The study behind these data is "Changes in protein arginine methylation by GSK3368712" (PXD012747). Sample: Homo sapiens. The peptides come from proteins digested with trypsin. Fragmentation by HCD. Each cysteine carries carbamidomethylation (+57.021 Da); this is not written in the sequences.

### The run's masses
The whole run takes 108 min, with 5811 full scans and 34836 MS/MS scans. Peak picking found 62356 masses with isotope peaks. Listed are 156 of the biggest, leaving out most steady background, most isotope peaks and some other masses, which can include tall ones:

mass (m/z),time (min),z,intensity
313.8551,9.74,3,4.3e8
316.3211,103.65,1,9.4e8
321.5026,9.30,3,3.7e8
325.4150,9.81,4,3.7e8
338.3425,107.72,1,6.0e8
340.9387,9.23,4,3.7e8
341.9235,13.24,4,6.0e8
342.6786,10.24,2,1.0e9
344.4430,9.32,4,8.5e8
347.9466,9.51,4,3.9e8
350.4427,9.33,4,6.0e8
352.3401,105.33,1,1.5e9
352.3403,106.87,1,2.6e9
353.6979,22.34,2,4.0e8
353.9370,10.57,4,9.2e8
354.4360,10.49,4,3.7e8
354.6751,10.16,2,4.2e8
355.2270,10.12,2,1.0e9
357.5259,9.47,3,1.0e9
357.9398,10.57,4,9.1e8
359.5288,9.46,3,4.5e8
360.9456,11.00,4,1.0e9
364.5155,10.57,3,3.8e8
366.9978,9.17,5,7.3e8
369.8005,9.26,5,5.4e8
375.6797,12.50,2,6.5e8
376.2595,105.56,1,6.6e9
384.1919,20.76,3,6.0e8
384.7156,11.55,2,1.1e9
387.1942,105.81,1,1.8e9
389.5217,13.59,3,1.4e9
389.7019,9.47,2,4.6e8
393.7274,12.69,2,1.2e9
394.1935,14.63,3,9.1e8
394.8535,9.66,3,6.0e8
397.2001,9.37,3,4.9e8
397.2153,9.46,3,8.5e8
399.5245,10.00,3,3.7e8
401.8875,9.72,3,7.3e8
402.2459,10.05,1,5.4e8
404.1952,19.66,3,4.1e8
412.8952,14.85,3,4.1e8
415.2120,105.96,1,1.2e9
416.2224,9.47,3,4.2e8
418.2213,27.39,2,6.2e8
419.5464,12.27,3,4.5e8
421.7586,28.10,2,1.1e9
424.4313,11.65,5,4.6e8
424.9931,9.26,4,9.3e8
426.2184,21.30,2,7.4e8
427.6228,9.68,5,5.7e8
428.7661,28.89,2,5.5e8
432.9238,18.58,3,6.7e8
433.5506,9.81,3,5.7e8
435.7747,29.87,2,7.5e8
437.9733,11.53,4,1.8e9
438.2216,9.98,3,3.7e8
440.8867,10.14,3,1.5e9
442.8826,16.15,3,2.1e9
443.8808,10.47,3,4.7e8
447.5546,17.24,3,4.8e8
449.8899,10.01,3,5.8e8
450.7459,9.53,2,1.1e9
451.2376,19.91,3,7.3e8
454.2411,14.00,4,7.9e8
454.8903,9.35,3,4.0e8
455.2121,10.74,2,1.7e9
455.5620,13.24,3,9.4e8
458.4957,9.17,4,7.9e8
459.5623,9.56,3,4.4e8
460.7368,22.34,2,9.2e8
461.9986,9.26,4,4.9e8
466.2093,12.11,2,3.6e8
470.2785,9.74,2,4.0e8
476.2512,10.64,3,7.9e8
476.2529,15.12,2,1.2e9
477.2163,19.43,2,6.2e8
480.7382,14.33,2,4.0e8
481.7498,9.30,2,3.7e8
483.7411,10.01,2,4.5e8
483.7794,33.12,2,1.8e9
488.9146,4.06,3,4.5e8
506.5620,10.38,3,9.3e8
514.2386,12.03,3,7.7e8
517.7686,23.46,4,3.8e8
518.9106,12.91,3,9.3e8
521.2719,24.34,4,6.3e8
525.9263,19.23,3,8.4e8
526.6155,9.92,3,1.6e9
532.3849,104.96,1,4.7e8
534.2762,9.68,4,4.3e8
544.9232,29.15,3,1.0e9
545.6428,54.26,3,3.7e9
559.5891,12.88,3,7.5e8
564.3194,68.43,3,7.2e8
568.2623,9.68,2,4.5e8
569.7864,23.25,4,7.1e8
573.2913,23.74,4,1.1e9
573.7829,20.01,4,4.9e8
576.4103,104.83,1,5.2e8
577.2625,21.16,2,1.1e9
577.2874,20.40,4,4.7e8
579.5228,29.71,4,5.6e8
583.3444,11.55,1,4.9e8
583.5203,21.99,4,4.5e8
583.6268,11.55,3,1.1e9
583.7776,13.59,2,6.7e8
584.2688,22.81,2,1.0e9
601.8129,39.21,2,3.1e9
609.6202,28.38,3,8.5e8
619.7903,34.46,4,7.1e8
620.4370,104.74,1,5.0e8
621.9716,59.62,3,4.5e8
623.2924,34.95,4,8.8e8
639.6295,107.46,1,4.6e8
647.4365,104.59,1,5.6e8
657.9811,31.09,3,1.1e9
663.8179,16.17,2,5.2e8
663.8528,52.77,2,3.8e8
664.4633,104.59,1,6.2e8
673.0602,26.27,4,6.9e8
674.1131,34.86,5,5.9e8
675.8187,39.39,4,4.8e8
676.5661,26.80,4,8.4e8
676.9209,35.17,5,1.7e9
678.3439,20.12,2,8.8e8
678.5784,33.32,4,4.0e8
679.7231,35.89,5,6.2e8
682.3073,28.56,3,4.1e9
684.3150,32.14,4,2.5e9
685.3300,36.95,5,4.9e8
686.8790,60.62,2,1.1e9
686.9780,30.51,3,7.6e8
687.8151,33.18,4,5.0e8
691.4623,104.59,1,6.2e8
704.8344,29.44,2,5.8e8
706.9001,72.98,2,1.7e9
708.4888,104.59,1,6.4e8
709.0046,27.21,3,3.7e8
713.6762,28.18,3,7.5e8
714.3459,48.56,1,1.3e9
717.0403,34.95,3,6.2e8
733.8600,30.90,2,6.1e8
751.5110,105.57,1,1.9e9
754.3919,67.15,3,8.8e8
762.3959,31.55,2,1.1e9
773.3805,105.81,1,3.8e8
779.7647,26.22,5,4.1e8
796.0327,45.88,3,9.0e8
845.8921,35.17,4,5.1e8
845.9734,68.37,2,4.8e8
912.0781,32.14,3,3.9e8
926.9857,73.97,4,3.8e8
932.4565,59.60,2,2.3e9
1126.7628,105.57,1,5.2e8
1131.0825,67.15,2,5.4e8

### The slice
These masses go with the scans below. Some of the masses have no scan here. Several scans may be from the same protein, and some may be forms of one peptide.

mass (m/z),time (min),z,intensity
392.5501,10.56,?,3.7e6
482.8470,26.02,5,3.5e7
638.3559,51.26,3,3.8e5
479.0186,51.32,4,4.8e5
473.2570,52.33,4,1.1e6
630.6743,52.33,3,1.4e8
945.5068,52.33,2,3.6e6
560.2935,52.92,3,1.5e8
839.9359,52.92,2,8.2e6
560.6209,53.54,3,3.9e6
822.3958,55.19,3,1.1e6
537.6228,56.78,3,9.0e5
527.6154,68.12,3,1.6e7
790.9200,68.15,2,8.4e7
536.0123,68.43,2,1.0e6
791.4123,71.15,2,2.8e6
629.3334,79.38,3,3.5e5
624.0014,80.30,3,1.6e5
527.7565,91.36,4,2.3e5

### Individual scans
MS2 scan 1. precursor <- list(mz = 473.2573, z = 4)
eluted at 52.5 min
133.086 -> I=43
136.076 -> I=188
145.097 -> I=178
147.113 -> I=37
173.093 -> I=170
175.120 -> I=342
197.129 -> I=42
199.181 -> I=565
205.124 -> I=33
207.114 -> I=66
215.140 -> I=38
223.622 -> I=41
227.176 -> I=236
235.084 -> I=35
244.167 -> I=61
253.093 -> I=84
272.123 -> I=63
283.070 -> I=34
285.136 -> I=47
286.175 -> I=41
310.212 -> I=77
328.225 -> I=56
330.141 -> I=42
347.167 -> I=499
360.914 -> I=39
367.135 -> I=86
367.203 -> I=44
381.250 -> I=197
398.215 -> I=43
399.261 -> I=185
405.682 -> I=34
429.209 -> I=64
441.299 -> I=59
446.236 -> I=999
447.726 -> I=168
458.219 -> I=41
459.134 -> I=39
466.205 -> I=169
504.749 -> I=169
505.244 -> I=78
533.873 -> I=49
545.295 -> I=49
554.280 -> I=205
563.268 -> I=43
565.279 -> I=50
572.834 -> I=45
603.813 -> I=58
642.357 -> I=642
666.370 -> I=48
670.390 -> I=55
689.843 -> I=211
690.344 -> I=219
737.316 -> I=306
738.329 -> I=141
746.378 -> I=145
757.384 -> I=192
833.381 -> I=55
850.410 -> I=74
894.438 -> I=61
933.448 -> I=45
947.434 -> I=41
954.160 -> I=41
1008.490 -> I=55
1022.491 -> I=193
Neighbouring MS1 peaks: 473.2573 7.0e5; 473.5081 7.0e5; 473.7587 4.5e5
Call: LITAIGDVVNHDPVVGDR
Estimated confidence: 99%
From: Glycogen phosphorylase, muscle form (PYGM, P00489, Oryctolagus cuniculus), a common contaminant
Matched peaks: 175.120: y1 | 347.167: y3 | 446.236: y4 | 223.622: y4++ | 642.357: y6 | 757.384: y7 | 894.438: y8 | 447.726: y8++ | 1008.490: y9 | 504.749: y9++ | 554.280: y10++ | 603.813: y11++ | 689.843: y13++ | 746.378: y14++ | 227.176: b2 | 328.225: b3 | 399.261: b4 | 330.141: y3-NH3 | 429.209: y4-NH3 | 310.212: b3-H2O | 381.250: b4-H2O | 199.181: a2 | 145.097: TA-CO internal | 173.093: TA internal | 197.129: PV internal | 215.140: IT internal | 253.093: HD internal | 272.123: GDV internal | 286.175: ITA internal | 367.135: NHD internal | 466.205: VNHD internal | 690.344: y13++ M+1

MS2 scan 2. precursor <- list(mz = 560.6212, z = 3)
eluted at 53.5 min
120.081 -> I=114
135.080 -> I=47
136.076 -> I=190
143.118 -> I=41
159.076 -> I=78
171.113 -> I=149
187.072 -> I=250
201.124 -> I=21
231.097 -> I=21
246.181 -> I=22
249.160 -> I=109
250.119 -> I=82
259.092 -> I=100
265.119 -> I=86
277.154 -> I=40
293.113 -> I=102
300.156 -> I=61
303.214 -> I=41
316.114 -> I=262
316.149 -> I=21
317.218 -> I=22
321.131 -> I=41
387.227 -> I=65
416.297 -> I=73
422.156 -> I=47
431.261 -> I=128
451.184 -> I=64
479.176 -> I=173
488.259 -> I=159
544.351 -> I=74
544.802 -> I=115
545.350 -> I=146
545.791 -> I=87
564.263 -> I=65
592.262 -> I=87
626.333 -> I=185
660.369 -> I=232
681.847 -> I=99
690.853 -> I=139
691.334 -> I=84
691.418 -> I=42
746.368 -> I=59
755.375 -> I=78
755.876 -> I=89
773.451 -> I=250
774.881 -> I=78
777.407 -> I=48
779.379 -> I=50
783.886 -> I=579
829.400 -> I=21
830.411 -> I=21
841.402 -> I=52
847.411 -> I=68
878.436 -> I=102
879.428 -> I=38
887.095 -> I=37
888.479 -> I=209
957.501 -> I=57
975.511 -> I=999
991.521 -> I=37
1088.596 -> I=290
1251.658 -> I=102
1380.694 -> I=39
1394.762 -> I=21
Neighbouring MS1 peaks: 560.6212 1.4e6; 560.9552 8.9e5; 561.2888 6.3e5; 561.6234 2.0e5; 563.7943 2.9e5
Call: IGEEYISDLDQ(+0.98)LRK
Estimated confidence: 98%
From: Glycogen phosphorylase, muscle form (PYGM, P00489, Oryctolagus cuniculus), a common contaminant
Matched peaks: 303.214: y2 | 416.297: y3 | 660.369: y5 | 773.451: y6 | 387.227: y6++ | 888.479: y7 | 975.511: y8 | 488.259: y8++ | 1088.596: y9 | 544.802: y9++ | 1251.658: y10 | 626.333: y10++ | 1380.694: y11 | 690.853: y11++ | 755.375: y12++ | 783.886: y13++ | 171.113: b2 | 300.156: b3 | 592.262: b5 | 957.501: y8-H2O | 681.847: y11-H2O++ | 746.368: y12-H2O++ | 774.881: y13-H2O++ | 143.118: a2 | 564.263: a5 | 159.076: GE-CO internal | 187.072: GE internal | 201.124: IS internal | 231.097: EE-CO internal | 249.160: YI-CO internal | 259.092: EE internal | 265.119: EY-CO internal | 277.154: YI internal | 293.113: EY internal | 316.114: GEE internal | 316.149: ISD internal | 422.156: EEY internal | 479.176: GEEY internal | 136.076: immonium Y | 755.876: y12++ M+1

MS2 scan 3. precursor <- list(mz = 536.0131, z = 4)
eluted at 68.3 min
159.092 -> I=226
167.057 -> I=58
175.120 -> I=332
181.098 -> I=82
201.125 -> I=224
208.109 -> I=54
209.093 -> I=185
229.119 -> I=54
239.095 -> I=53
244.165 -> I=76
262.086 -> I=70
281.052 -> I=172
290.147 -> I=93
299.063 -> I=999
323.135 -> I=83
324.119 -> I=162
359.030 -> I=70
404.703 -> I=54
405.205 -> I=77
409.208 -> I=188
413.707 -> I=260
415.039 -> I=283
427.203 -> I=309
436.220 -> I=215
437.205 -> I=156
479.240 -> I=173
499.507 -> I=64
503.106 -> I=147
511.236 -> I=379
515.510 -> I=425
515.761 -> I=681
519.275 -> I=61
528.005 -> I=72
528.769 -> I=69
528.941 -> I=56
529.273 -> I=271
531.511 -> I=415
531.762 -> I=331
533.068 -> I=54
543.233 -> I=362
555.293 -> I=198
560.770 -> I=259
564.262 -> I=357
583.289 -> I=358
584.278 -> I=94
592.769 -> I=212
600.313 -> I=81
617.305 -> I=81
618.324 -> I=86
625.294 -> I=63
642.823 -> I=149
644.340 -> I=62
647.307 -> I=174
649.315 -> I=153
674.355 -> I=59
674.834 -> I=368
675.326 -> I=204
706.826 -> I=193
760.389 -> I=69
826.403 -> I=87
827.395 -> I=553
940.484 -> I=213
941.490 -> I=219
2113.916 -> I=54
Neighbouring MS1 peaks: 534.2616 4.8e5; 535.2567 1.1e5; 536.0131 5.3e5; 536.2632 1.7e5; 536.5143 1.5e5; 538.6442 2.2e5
Call: QPDLFKDIVNM(+31.99)LMHHDR
Estimated confidence: 80%
Alternatives: QPDLFKDIVNMLM(+31.99)HHDR, probability 10%
From: Glycogen phosphorylase, muscle form (PYGM, P00489, Oryctolagus cuniculus), a common contaminant
Matched peaks (best match): 175.120: y1 | 290.147: y2 | 427.203: y3 | 564.262: y4 | 404.703: y6++ | 543.233: y8++ | 592.769: y9++ | 649.315: y10++ | 706.826: y11++ | 208.109: b2-H2O | 209.093: b2-NH3 | 323.135: b3-H2O | 324.119: b3-NH3 | 436.220: b4-H2O | 437.205: b4-NH3 | 583.289: b5-H2O | 584.278: b5-NH3 | 826.403: b7-H2O | 827.395: b7-NH3 | 413.707: b7-H2O++ | 940.484: b8-NH3 | 531.511: parent-H2O++++ | 531.762: parent-NH3++++ | 201.125: DL-CO internal | 229.119: DL internal | 941.490: b8-NH3 M+1

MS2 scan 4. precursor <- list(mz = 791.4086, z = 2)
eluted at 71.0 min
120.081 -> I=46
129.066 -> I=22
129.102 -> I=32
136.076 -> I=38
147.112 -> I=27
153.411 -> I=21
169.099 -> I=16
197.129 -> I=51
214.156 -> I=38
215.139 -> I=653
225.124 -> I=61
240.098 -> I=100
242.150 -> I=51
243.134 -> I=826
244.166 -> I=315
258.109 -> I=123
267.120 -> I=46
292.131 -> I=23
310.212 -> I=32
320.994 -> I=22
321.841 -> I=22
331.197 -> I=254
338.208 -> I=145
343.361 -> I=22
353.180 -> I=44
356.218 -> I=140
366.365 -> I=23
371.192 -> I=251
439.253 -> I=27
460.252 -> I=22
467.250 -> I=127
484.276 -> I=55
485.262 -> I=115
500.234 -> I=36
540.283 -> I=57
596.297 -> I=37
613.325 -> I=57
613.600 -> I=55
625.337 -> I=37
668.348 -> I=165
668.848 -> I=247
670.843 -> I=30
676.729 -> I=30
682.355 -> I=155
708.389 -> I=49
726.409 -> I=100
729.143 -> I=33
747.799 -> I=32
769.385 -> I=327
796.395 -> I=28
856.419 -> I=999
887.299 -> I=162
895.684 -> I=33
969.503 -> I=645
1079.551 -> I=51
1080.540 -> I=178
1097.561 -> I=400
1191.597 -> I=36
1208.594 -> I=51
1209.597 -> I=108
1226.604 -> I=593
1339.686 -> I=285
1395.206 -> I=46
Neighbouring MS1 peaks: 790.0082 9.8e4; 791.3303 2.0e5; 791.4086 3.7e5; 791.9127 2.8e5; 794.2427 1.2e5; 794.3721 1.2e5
Call: Q(+0.98)IIEQLSSGFFSPK
Estimated confidence: 99%
From: Glycogen phosphorylase, muscle form (PYGM, P00489, Oryctolagus cuniculus), a common contaminant
Matched peaks: 147.112: y1 | 244.166: y2 | 331.197: y3 | 625.337: y5 | 682.355: y6 | 769.385: y7 | 856.419: y8 | 969.503: y9 | 1097.561: y10 | 1226.604: y11 | 1339.686: y12 | 243.134: b2 | 356.218: b3 | 485.262: b4 | 726.409: b6 | 129.102: y1-H2O | 460.252: y4-H2O | 1079.551: y10-H2O | 1080.540: y10-NH3 | 540.283: y10-H2O++ | 1208.594: y11-H2O | 225.124: b2-H2O | 338.208: b3-H2O | 467.250: b4-H2O | 596.297: b5-NH3 | 708.389: b6-H2O | 215.139: a2 | 214.156: QL-CO internal | 240.098: EQ-H2O internal | 242.150: QL internal | 258.109: EQ internal | 292.131: SGF internal | 353.180: IEQ-H2O internal | 371.192: IEQ internal | 484.276: IIEQ internal | 120.081: immonium F

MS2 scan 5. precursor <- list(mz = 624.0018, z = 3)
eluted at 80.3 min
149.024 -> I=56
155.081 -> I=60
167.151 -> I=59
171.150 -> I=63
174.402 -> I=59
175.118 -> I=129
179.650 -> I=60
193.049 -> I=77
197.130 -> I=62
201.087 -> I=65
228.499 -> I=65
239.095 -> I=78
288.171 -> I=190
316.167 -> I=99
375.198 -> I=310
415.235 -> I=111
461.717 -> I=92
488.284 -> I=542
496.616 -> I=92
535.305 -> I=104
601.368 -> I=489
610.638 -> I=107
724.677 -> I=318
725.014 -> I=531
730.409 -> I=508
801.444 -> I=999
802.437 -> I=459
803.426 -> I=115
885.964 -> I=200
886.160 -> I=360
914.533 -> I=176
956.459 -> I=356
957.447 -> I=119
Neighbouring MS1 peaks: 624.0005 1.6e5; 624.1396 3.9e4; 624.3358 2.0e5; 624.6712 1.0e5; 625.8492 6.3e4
Call: W(+15.99)LVLCNPGLAEIIAER
Estimated confidence: 70%
From: Glycogen phosphorylase, muscle form (PYGM, P00489, Oryctolagus cuniculus), a common contaminant, if the peptide is right
Matched peaks: 175.118: y1 | 375.198: y3 | 488.284: y4 | 601.368: y5 | 730.409: y6 | 801.444: y7 | 914.533: y8 | 316.167: b2 | 415.235: b3 | 956.459: b8 | 288.171: a2 | 155.081: PG internal | 201.087: AE internal

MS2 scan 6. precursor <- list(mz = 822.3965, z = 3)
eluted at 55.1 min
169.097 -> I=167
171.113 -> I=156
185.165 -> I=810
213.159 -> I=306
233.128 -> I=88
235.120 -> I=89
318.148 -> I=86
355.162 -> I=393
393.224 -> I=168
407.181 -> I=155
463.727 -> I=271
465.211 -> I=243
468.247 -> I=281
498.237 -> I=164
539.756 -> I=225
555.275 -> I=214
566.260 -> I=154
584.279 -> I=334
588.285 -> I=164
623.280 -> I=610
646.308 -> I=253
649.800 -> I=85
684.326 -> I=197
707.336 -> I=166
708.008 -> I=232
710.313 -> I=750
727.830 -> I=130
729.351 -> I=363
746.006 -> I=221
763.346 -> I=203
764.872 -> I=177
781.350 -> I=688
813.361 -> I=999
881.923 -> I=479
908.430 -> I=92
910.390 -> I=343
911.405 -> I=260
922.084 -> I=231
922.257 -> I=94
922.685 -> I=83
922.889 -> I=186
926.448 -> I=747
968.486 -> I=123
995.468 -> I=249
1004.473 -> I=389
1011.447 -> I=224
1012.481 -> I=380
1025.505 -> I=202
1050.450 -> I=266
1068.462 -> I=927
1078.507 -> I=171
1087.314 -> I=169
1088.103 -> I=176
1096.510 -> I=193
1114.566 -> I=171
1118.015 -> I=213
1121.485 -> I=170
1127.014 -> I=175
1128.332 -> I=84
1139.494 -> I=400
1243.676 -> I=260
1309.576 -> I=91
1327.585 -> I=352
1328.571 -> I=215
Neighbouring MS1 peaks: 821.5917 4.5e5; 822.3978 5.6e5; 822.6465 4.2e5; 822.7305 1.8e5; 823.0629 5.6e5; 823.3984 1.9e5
Call: VIPAADLSEQ(+0.98)ISTAGTEASGTGNM(+15.99)K
Estimated confidence: 85%
From: Glycogen phosphorylase, muscle form (PYGM, P00489, Oryctolagus cuniculus), a common contaminant
Matched peaks: 465.211: y4 | 566.260: y5 | 623.280: y6 | 710.313: y7 | 781.350: y8 | 910.390: y9 | 1011.447: y10 | 1068.462: y11 | 1139.494: y12 | 1327.585: y14 | 1127.014: y23++ | 213.159: b2 | 1025.505: b10 | 763.346: y8-H2O | 1050.450: y11-H2O | 1121.485: y12-H2O | 1309.576: y14-H2O | 1118.015: y23-H2O++ | 185.165: a2 | 169.097: PA internal | 355.162: PAAD internal | 468.247: PAADL internal | 555.275: PAADLS internal

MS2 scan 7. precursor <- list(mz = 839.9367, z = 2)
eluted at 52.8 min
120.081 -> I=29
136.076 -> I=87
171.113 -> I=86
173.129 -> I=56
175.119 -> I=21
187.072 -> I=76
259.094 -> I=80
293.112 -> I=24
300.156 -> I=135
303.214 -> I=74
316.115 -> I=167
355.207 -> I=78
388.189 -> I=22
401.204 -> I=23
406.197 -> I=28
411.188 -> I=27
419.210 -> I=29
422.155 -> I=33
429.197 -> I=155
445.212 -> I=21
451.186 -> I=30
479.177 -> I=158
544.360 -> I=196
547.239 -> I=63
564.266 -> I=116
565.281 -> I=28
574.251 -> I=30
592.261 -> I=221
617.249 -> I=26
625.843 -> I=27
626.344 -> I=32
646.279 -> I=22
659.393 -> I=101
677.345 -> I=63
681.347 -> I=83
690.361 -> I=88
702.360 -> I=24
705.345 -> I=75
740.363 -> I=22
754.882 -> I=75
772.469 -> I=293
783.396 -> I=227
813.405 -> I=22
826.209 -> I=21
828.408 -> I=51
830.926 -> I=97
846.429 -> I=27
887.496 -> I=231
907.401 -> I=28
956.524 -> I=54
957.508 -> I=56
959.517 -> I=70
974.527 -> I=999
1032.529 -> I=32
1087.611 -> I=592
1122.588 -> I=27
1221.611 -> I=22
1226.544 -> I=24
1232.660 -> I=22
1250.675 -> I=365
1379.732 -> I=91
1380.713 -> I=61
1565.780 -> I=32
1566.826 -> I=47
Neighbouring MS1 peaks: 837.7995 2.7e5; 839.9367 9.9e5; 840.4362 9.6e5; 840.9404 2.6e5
Compared with scan 2, the neutral mass is about 0.98 Da lighter. Shared peaks include scan 2's b2, b3, b5 and y2. Shifted by that mass: scan 2's y6 to 772.469, y7 to 887.496, y8 to 974.527, y9 to 1087.611, y10 to 1250.675.
Call: IGEEYISDLDQLRK
Estimated confidence: 99%
From: Glycogen phosphorylase, muscle form (PYGM, P00489, Oryctolagus cuniculus), a common contaminant
Matched peaks: 303.214: y2 | 544.360: y4 | 772.469: y6 | 887.496: y7 | 974.527: y8 | 1087.611: y9 | 1250.675: y10 | 625.843: y10++ | 1379.732: y11 | 690.361: y11++ | 754.882: y12++ | 1565.780: y13 | 783.396: y13++ | 171.113: b2 | 300.156: b3 | 429.197: b4 | 592.261: b5 | 705.345: b6 | 907.401: b8 | 956.524: y8-H2O | 957.508: y8-NH3 | 1232.660: y10-H2O | 411.188: b4-H2O | 574.251: b5-H2O | 401.204: a4 | 564.266: a5 | 830.926: parent-H2O++ | 187.072: GE internal | 259.094: EE internal | 293.112: EY internal | 316.115: GEE internal | 388.189: EYI-H2O internal | 406.197: EYI internal | 422.155: EEY internal | 479.177: GEEY internal | 136.076: immonium Y | 626.344: y10++ M+1

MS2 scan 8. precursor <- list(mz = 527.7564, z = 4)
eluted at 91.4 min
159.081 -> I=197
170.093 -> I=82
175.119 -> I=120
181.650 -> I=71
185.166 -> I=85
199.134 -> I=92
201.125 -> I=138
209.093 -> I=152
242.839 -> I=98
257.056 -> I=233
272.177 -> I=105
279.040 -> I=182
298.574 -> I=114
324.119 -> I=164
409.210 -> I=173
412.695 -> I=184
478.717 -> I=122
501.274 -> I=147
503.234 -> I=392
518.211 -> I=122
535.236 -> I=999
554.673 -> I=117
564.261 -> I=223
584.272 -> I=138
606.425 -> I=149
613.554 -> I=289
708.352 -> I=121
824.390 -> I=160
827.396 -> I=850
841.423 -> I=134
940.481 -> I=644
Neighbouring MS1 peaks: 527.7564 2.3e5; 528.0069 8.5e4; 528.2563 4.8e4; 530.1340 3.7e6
Call: (-17.03)-QPDLFKDIVNMLM(+15.99)HHDR
Estimated confidence: 95%
From: Glycogen phosphorylase, muscle form (PYGM, P00489, Oryctolagus cuniculus), a common contaminant
Matched peaks: 175.119: y1 | 564.261: y4 | 824.390: y6 | 412.695: y6++ | 535.236: y8++ | 209.093: b2 | 324.119: b3 | 584.272: b5 | 827.396: b7 | 940.481: b8

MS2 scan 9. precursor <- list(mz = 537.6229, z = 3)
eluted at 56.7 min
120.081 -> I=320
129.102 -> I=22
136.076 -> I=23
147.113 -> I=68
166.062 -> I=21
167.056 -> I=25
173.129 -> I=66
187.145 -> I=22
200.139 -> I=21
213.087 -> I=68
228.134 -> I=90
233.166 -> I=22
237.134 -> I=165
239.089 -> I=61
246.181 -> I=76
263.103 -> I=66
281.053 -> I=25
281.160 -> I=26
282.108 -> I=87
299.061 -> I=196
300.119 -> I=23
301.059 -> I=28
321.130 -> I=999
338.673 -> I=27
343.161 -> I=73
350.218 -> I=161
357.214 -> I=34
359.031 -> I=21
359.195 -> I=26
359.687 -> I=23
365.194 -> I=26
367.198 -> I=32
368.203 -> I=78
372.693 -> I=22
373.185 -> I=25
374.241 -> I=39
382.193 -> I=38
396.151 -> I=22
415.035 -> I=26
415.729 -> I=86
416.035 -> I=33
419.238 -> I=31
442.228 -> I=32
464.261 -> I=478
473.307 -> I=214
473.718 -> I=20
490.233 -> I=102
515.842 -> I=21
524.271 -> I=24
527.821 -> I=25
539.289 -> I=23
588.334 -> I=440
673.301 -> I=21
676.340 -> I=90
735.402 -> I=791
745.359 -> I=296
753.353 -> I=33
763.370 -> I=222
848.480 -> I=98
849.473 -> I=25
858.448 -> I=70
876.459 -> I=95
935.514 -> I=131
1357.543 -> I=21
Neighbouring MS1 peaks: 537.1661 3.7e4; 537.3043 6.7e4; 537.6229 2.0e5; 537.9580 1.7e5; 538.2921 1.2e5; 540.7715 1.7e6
Call: VHINPN(+0.98)SLFDVQVK
Estimated confidence: 98%
From: Glycogen phosphorylase, muscle form (PYGM, P00489, Oryctolagus cuniculus), a common contaminant
Matched peaks: 147.113: y1 | 246.181: y2 | 374.241: y3 | 473.307: y4 | 588.334: y5 | 735.402: y6 | 368.203: y6++ | 848.480: y7 | 935.514: y8 | 237.134: b2 | 350.218: b3 | 464.261: b4 | 281.160: b5++ | 676.340: b6 | 338.673: b6++ | 763.370: b7 | 382.193: b7++ | 876.459: b8 | 129.102: y1-H2O | 357.214: y3-NH3 | 359.195: y6-H2O++ | 359.687: y6-NH3++ | 745.359: b7-H2O | 373.185: b7-H2O++ | 858.448: b8-H2O | 200.139: IN-CO internal | 213.087: PN(+0.98) internal | 228.134: IN internal | 263.103: FD internal | 282.108: PN(+0.98)S-H2O internal | 300.119: PN(+0.98)S internal | 343.161: DVQ internal | 365.194: HIN internal | 442.228: DVQV internal | 120.081: immonium F

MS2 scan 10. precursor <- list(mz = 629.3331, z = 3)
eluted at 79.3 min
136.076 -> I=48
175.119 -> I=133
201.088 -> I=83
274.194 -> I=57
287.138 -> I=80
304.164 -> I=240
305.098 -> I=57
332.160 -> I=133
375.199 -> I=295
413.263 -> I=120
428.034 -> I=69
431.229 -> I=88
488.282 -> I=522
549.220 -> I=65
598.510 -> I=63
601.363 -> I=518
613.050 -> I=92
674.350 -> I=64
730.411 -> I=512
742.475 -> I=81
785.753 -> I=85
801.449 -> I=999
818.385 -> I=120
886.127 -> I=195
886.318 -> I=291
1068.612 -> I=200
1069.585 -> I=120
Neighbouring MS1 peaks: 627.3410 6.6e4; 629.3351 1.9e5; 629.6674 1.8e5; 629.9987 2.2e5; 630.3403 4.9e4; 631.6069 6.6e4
Call: W(+31.99)LVLCNPGLAEIIAER
Estimated confidence: 90%
From: Glycogen phosphorylase, muscle form (PYGM, P00489, Oryctolagus cuniculus), a common contaminant
Matched peaks: 175.119: y1 | 304.164: y2 | 375.199: y3 | 488.282: y4 | 601.363: y5 | 730.411: y6 | 801.449: y7 | 1068.612: y10 | 332.160: b2 | 431.229: b3 | 818.385: b6 | 287.138: y2-NH3 | 201.088: AE internal

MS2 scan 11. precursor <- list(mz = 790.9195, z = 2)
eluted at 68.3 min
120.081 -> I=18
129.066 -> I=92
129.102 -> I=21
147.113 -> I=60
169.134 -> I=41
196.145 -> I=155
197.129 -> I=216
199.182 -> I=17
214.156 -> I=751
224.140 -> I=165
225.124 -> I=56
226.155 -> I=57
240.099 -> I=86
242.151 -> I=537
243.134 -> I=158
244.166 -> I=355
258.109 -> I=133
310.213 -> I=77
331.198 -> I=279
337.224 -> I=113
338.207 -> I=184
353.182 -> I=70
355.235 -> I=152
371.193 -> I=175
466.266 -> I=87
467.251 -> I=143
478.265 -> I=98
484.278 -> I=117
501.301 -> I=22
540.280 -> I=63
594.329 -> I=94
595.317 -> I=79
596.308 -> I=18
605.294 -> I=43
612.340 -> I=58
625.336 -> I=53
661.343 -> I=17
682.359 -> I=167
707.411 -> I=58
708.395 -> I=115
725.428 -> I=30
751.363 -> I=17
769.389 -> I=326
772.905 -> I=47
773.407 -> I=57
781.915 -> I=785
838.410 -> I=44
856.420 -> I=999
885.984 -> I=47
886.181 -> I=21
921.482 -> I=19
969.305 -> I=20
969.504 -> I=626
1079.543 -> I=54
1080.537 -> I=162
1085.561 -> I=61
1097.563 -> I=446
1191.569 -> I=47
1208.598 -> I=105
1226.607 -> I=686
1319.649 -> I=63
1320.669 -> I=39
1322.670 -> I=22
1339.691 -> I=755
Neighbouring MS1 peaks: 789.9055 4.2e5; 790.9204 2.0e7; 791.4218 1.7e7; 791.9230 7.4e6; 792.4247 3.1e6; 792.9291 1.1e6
Compared with scan 4, this peptide measures about 0.98 Da lighter. Shared peaks include scan 4's y5, y6, y7, y8, y9, y10, y11 and y12. Shifted by that mass: scan 4's b2 to 242.151, b3 to 355.235, b4 to 484.278, b6 to 725.428.
Call: QIIEQLSSGFFSPK
Estimated confidence: 99%
From: Glycogen phosphorylase, muscle form (PYGM, P00489, Oryctolagus cuniculus), a common contaminant
Matched peaks: 147.113: y1 | 244.166: y2 | 331.198: y3 | 478.265: y4 | 625.336: y5 | 682.359: y6 | 769.389: y7 | 856.420: y8 | 969.504: y9 | 1097.563: y10 | 1226.607: y11 | 1339.691: y12 | 242.151: b2 | 355.235: b3 | 484.278: b4 | 612.340: b5 | 725.428: b6 | 129.102: y1-H2O | 226.155: y2-H2O | 838.410: y8-H2O | 1080.537: y10-NH3 | 540.280: y10-H2O++ | 1208.598: y11-H2O | 605.294: y11-NH3++ | 1322.670: y12-NH3 | 661.343: y12-H2O++ | 224.140: b2-H2O | 225.124: b2-NH3 | 337.224: b3-H2O | 338.207: b3-NH3 | 466.266: b4-H2O | 467.251: b4-NH3 | 594.329: b5-H2O | 707.411: b6-H2O | 708.395: b6-NH3 | 1085.561: b10-H2O | 214.156: a2 | 781.915: parent-H2O++ | 240.099: EQ-H2O internal | 243.134: IE internal | 258.109: EQ internal | 353.182: IEQ-H2O internal | 371.193: IEQ internal | 120.081: immonium F

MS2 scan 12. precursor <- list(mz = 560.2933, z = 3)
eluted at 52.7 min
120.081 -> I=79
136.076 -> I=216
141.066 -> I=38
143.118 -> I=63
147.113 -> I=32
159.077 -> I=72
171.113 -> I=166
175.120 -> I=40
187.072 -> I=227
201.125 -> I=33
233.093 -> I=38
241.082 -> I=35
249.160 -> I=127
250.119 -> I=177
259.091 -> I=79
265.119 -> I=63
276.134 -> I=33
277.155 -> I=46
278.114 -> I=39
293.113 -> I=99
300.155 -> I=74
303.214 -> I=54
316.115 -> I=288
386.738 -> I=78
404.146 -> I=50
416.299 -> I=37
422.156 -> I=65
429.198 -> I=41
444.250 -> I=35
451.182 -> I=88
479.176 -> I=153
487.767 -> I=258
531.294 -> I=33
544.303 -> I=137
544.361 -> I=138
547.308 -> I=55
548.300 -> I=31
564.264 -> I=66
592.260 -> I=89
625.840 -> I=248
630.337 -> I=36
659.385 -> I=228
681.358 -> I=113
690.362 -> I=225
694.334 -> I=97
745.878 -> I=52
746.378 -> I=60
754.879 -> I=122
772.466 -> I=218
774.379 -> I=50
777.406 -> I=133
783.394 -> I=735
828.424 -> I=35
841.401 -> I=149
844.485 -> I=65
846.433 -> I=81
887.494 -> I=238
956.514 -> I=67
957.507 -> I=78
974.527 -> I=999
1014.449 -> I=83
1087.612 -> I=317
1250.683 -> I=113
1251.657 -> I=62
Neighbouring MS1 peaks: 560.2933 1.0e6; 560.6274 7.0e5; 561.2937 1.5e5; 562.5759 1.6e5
The same neutral mass as scan 7, in a different charge state and at about the same time. The peaks in common include that scan's y7, y8, y9, y10, y10++, y11++, y12++ and y13++.
Call: IGEEYISDLDQLRK
Estimated confidence: 99%
From: Glycogen phosphorylase, muscle form (PYGM, P00489, Oryctolagus cuniculus), a common contaminant
Matched peaks: 147.113: y1 | 303.214: y2 | 416.299: y3 | 544.361: y4 | 659.385: y5 | 772.466: y6 | 386.738: y6++ | 887.494: y7 | 444.250: y7++ | 974.527: y8 | 487.767: y8++ | 1087.612: y9 | 1250.683: y10 | 625.840: y10++ | 690.362: y11++ | 754.879: y12++ | 783.394: y13++ | 171.113: b2 | 300.155: b3 | 429.198: b4 | 592.260: b5 | 956.514: y8-H2O | 957.507: y8-NH3 | 681.358: y11-H2O++ | 745.878: y12-H2O++ | 143.118: a2 | 564.264: a5 | 159.077: GE-CO internal | 187.072: GE internal | 201.125: IS internal | 241.082: EE-H2O internal | 249.160: YI-CO internal | 259.091: EE internal | 265.119: EY-CO internal | 277.155: YI internal | 293.113: EY internal | 316.115: GEE internal | 404.146: EEY-H2O internal | 422.156: EEY internal | 479.176: GEEY internal | 136.076: immonium Y | 746.378: y12-H2O++ M+1

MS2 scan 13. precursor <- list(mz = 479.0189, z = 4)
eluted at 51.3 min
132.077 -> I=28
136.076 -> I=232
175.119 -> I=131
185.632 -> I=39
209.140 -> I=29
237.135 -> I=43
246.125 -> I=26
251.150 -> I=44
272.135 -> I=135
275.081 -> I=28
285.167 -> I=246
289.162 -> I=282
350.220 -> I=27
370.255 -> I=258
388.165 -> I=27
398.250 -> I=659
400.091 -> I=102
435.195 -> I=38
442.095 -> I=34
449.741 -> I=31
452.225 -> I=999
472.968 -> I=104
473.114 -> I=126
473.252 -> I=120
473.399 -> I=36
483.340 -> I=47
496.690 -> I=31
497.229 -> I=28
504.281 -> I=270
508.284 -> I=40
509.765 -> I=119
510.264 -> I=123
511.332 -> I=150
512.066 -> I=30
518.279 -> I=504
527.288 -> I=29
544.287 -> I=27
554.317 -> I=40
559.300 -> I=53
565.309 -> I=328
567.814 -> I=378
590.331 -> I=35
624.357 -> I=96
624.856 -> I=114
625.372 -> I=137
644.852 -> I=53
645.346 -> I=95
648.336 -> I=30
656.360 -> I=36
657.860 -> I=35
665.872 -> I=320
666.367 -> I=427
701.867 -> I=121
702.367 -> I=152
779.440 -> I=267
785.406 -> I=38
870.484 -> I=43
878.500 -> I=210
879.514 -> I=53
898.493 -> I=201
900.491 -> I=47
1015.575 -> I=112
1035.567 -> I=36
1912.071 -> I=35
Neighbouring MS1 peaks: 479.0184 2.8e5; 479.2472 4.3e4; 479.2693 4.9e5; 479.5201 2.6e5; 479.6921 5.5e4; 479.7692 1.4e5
Call: RQLLNCLHVITLYNR
Estimated confidence: 99%
From: Glycogen phosphorylase, muscle form (PYGM, P00489, Oryctolagus cuniculus), a common contaminant
Matched peaks: 175.119: y1 | 289.162: y2 | 452.225: y3 | 565.309: y4 | 666.367: y5 | 779.440: y6 | 878.500: y7 | 1015.575: y8 | 508.284: y8++ | 644.852: y10++ | 701.867: y11++ | 285.167: b2 | 398.250: b3 | 511.332: b4 | 625.372: b5 | 785.406: b6 | 898.493: b7 | 1035.567: b8 | 518.279: b8++ | 567.814: b9++ | 624.357: b10++ | 272.135: y2-NH3 | 435.195: y3-NH3 | 648.336: y5-H2O | 509.765: b8-NH3++ | 559.300: b9-NH3++ | 665.872: b11-H2O++ | 370.255: a3 | 483.340: a4 | 209.140: HV-CO internal | 237.135: HV internal | 251.150: LH internal | 275.081: NC internal | 350.220: LHV internal | 388.165: LNC internal | 136.076: immonium Y | 510.264: b8-NH3++ M+1 | 624.856: b10++ M+1 | 702.367: y11++ M+1

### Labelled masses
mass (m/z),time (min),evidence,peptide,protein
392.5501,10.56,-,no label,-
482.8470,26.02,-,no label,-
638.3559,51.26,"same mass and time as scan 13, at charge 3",RQLLNCLHVITLYNR,"PYGM of Oryctolagus cuniculus, a contaminant"
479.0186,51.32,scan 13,RQLLNCLHVITLYNR,"PYGM of Oryctolagus cuniculus, a contaminant"
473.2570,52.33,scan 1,LITAIGDVVNHDPVVGDR,"PYGM of Oryctolagus cuniculus, a contaminant"
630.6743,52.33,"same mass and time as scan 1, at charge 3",LITAIGDVVNHDPVVGDR,"PYGM of Oryctolagus cuniculus, a contaminant"
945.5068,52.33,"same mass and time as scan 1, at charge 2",LITAIGDVVNHDPVVGDR,"PYGM of Oryctolagus cuniculus, a contaminant"
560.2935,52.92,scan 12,IGEEYISDLDQLRK,"PYGM of Oryctolagus cuniculus, a contaminant"
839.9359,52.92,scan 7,IGEEYISDLDQLRK,"PYGM of Oryctolagus cuniculus, a contaminant"
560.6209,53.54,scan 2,IGEEYISDLDQ(+0.98)LRK,"PYGM of Oryctolagus cuniculus, a contaminant"
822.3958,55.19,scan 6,VIPAADLSEQ(+0.98)ISTAGTEASGTGNM(+15.99)K,"PYGM of Oryctolagus cuniculus, a contaminant"
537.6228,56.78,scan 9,VHINPN(+0.98)SLFDVQVK,"PYGM of Oryctolagus cuniculus, a contaminant"
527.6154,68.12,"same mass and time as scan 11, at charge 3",QIIEQLSSGFFSPK,"PYGM of Oryctolagus cuniculus, a contaminant"
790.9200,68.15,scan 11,QIIEQLSSGFFSPK,"PYGM of Oryctolagus cuniculus, a contaminant"
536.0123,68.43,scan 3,QPDLFKDIVNM(+31.99)LMHHDR (site uncertain),"PYGM of Oryctolagus cuniculus, a contaminant"
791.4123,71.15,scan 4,Q(+0.98)IIEQLSSGFFSPK,"PYGM of Oryctolagus cuniculus, a contaminant"
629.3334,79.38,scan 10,W(+31.99)LVLCNPGLAEIIAER,"PYGM of Oryctolagus cuniculus, a contaminant"
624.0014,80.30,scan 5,W(+15.99)LVLCNPGLAEIIAER (uncertain),"PYGM of Oryctolagus cuniculus, a contaminant, if the peptide is right"
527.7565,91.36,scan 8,(-17.03)-QPDLFKDIVNMLM(+15.99)HHDR,"PYGM of Oryctolagus cuniculus, a contaminant"

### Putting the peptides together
- Scans 1, 2, 3, 4, 6, 7, 8, 9, 10, 11, 12 and 13: 8 peptides of Glycogen phosphorylase, muscle form (PYGM, P00489, Oryctolagus cuniculus), a common contaminant. These scans cover residues 492-521, 556-569, 576-590, 623-640, 657-681 and 741-771 of its 843 residues. Scan 5 may belong here too.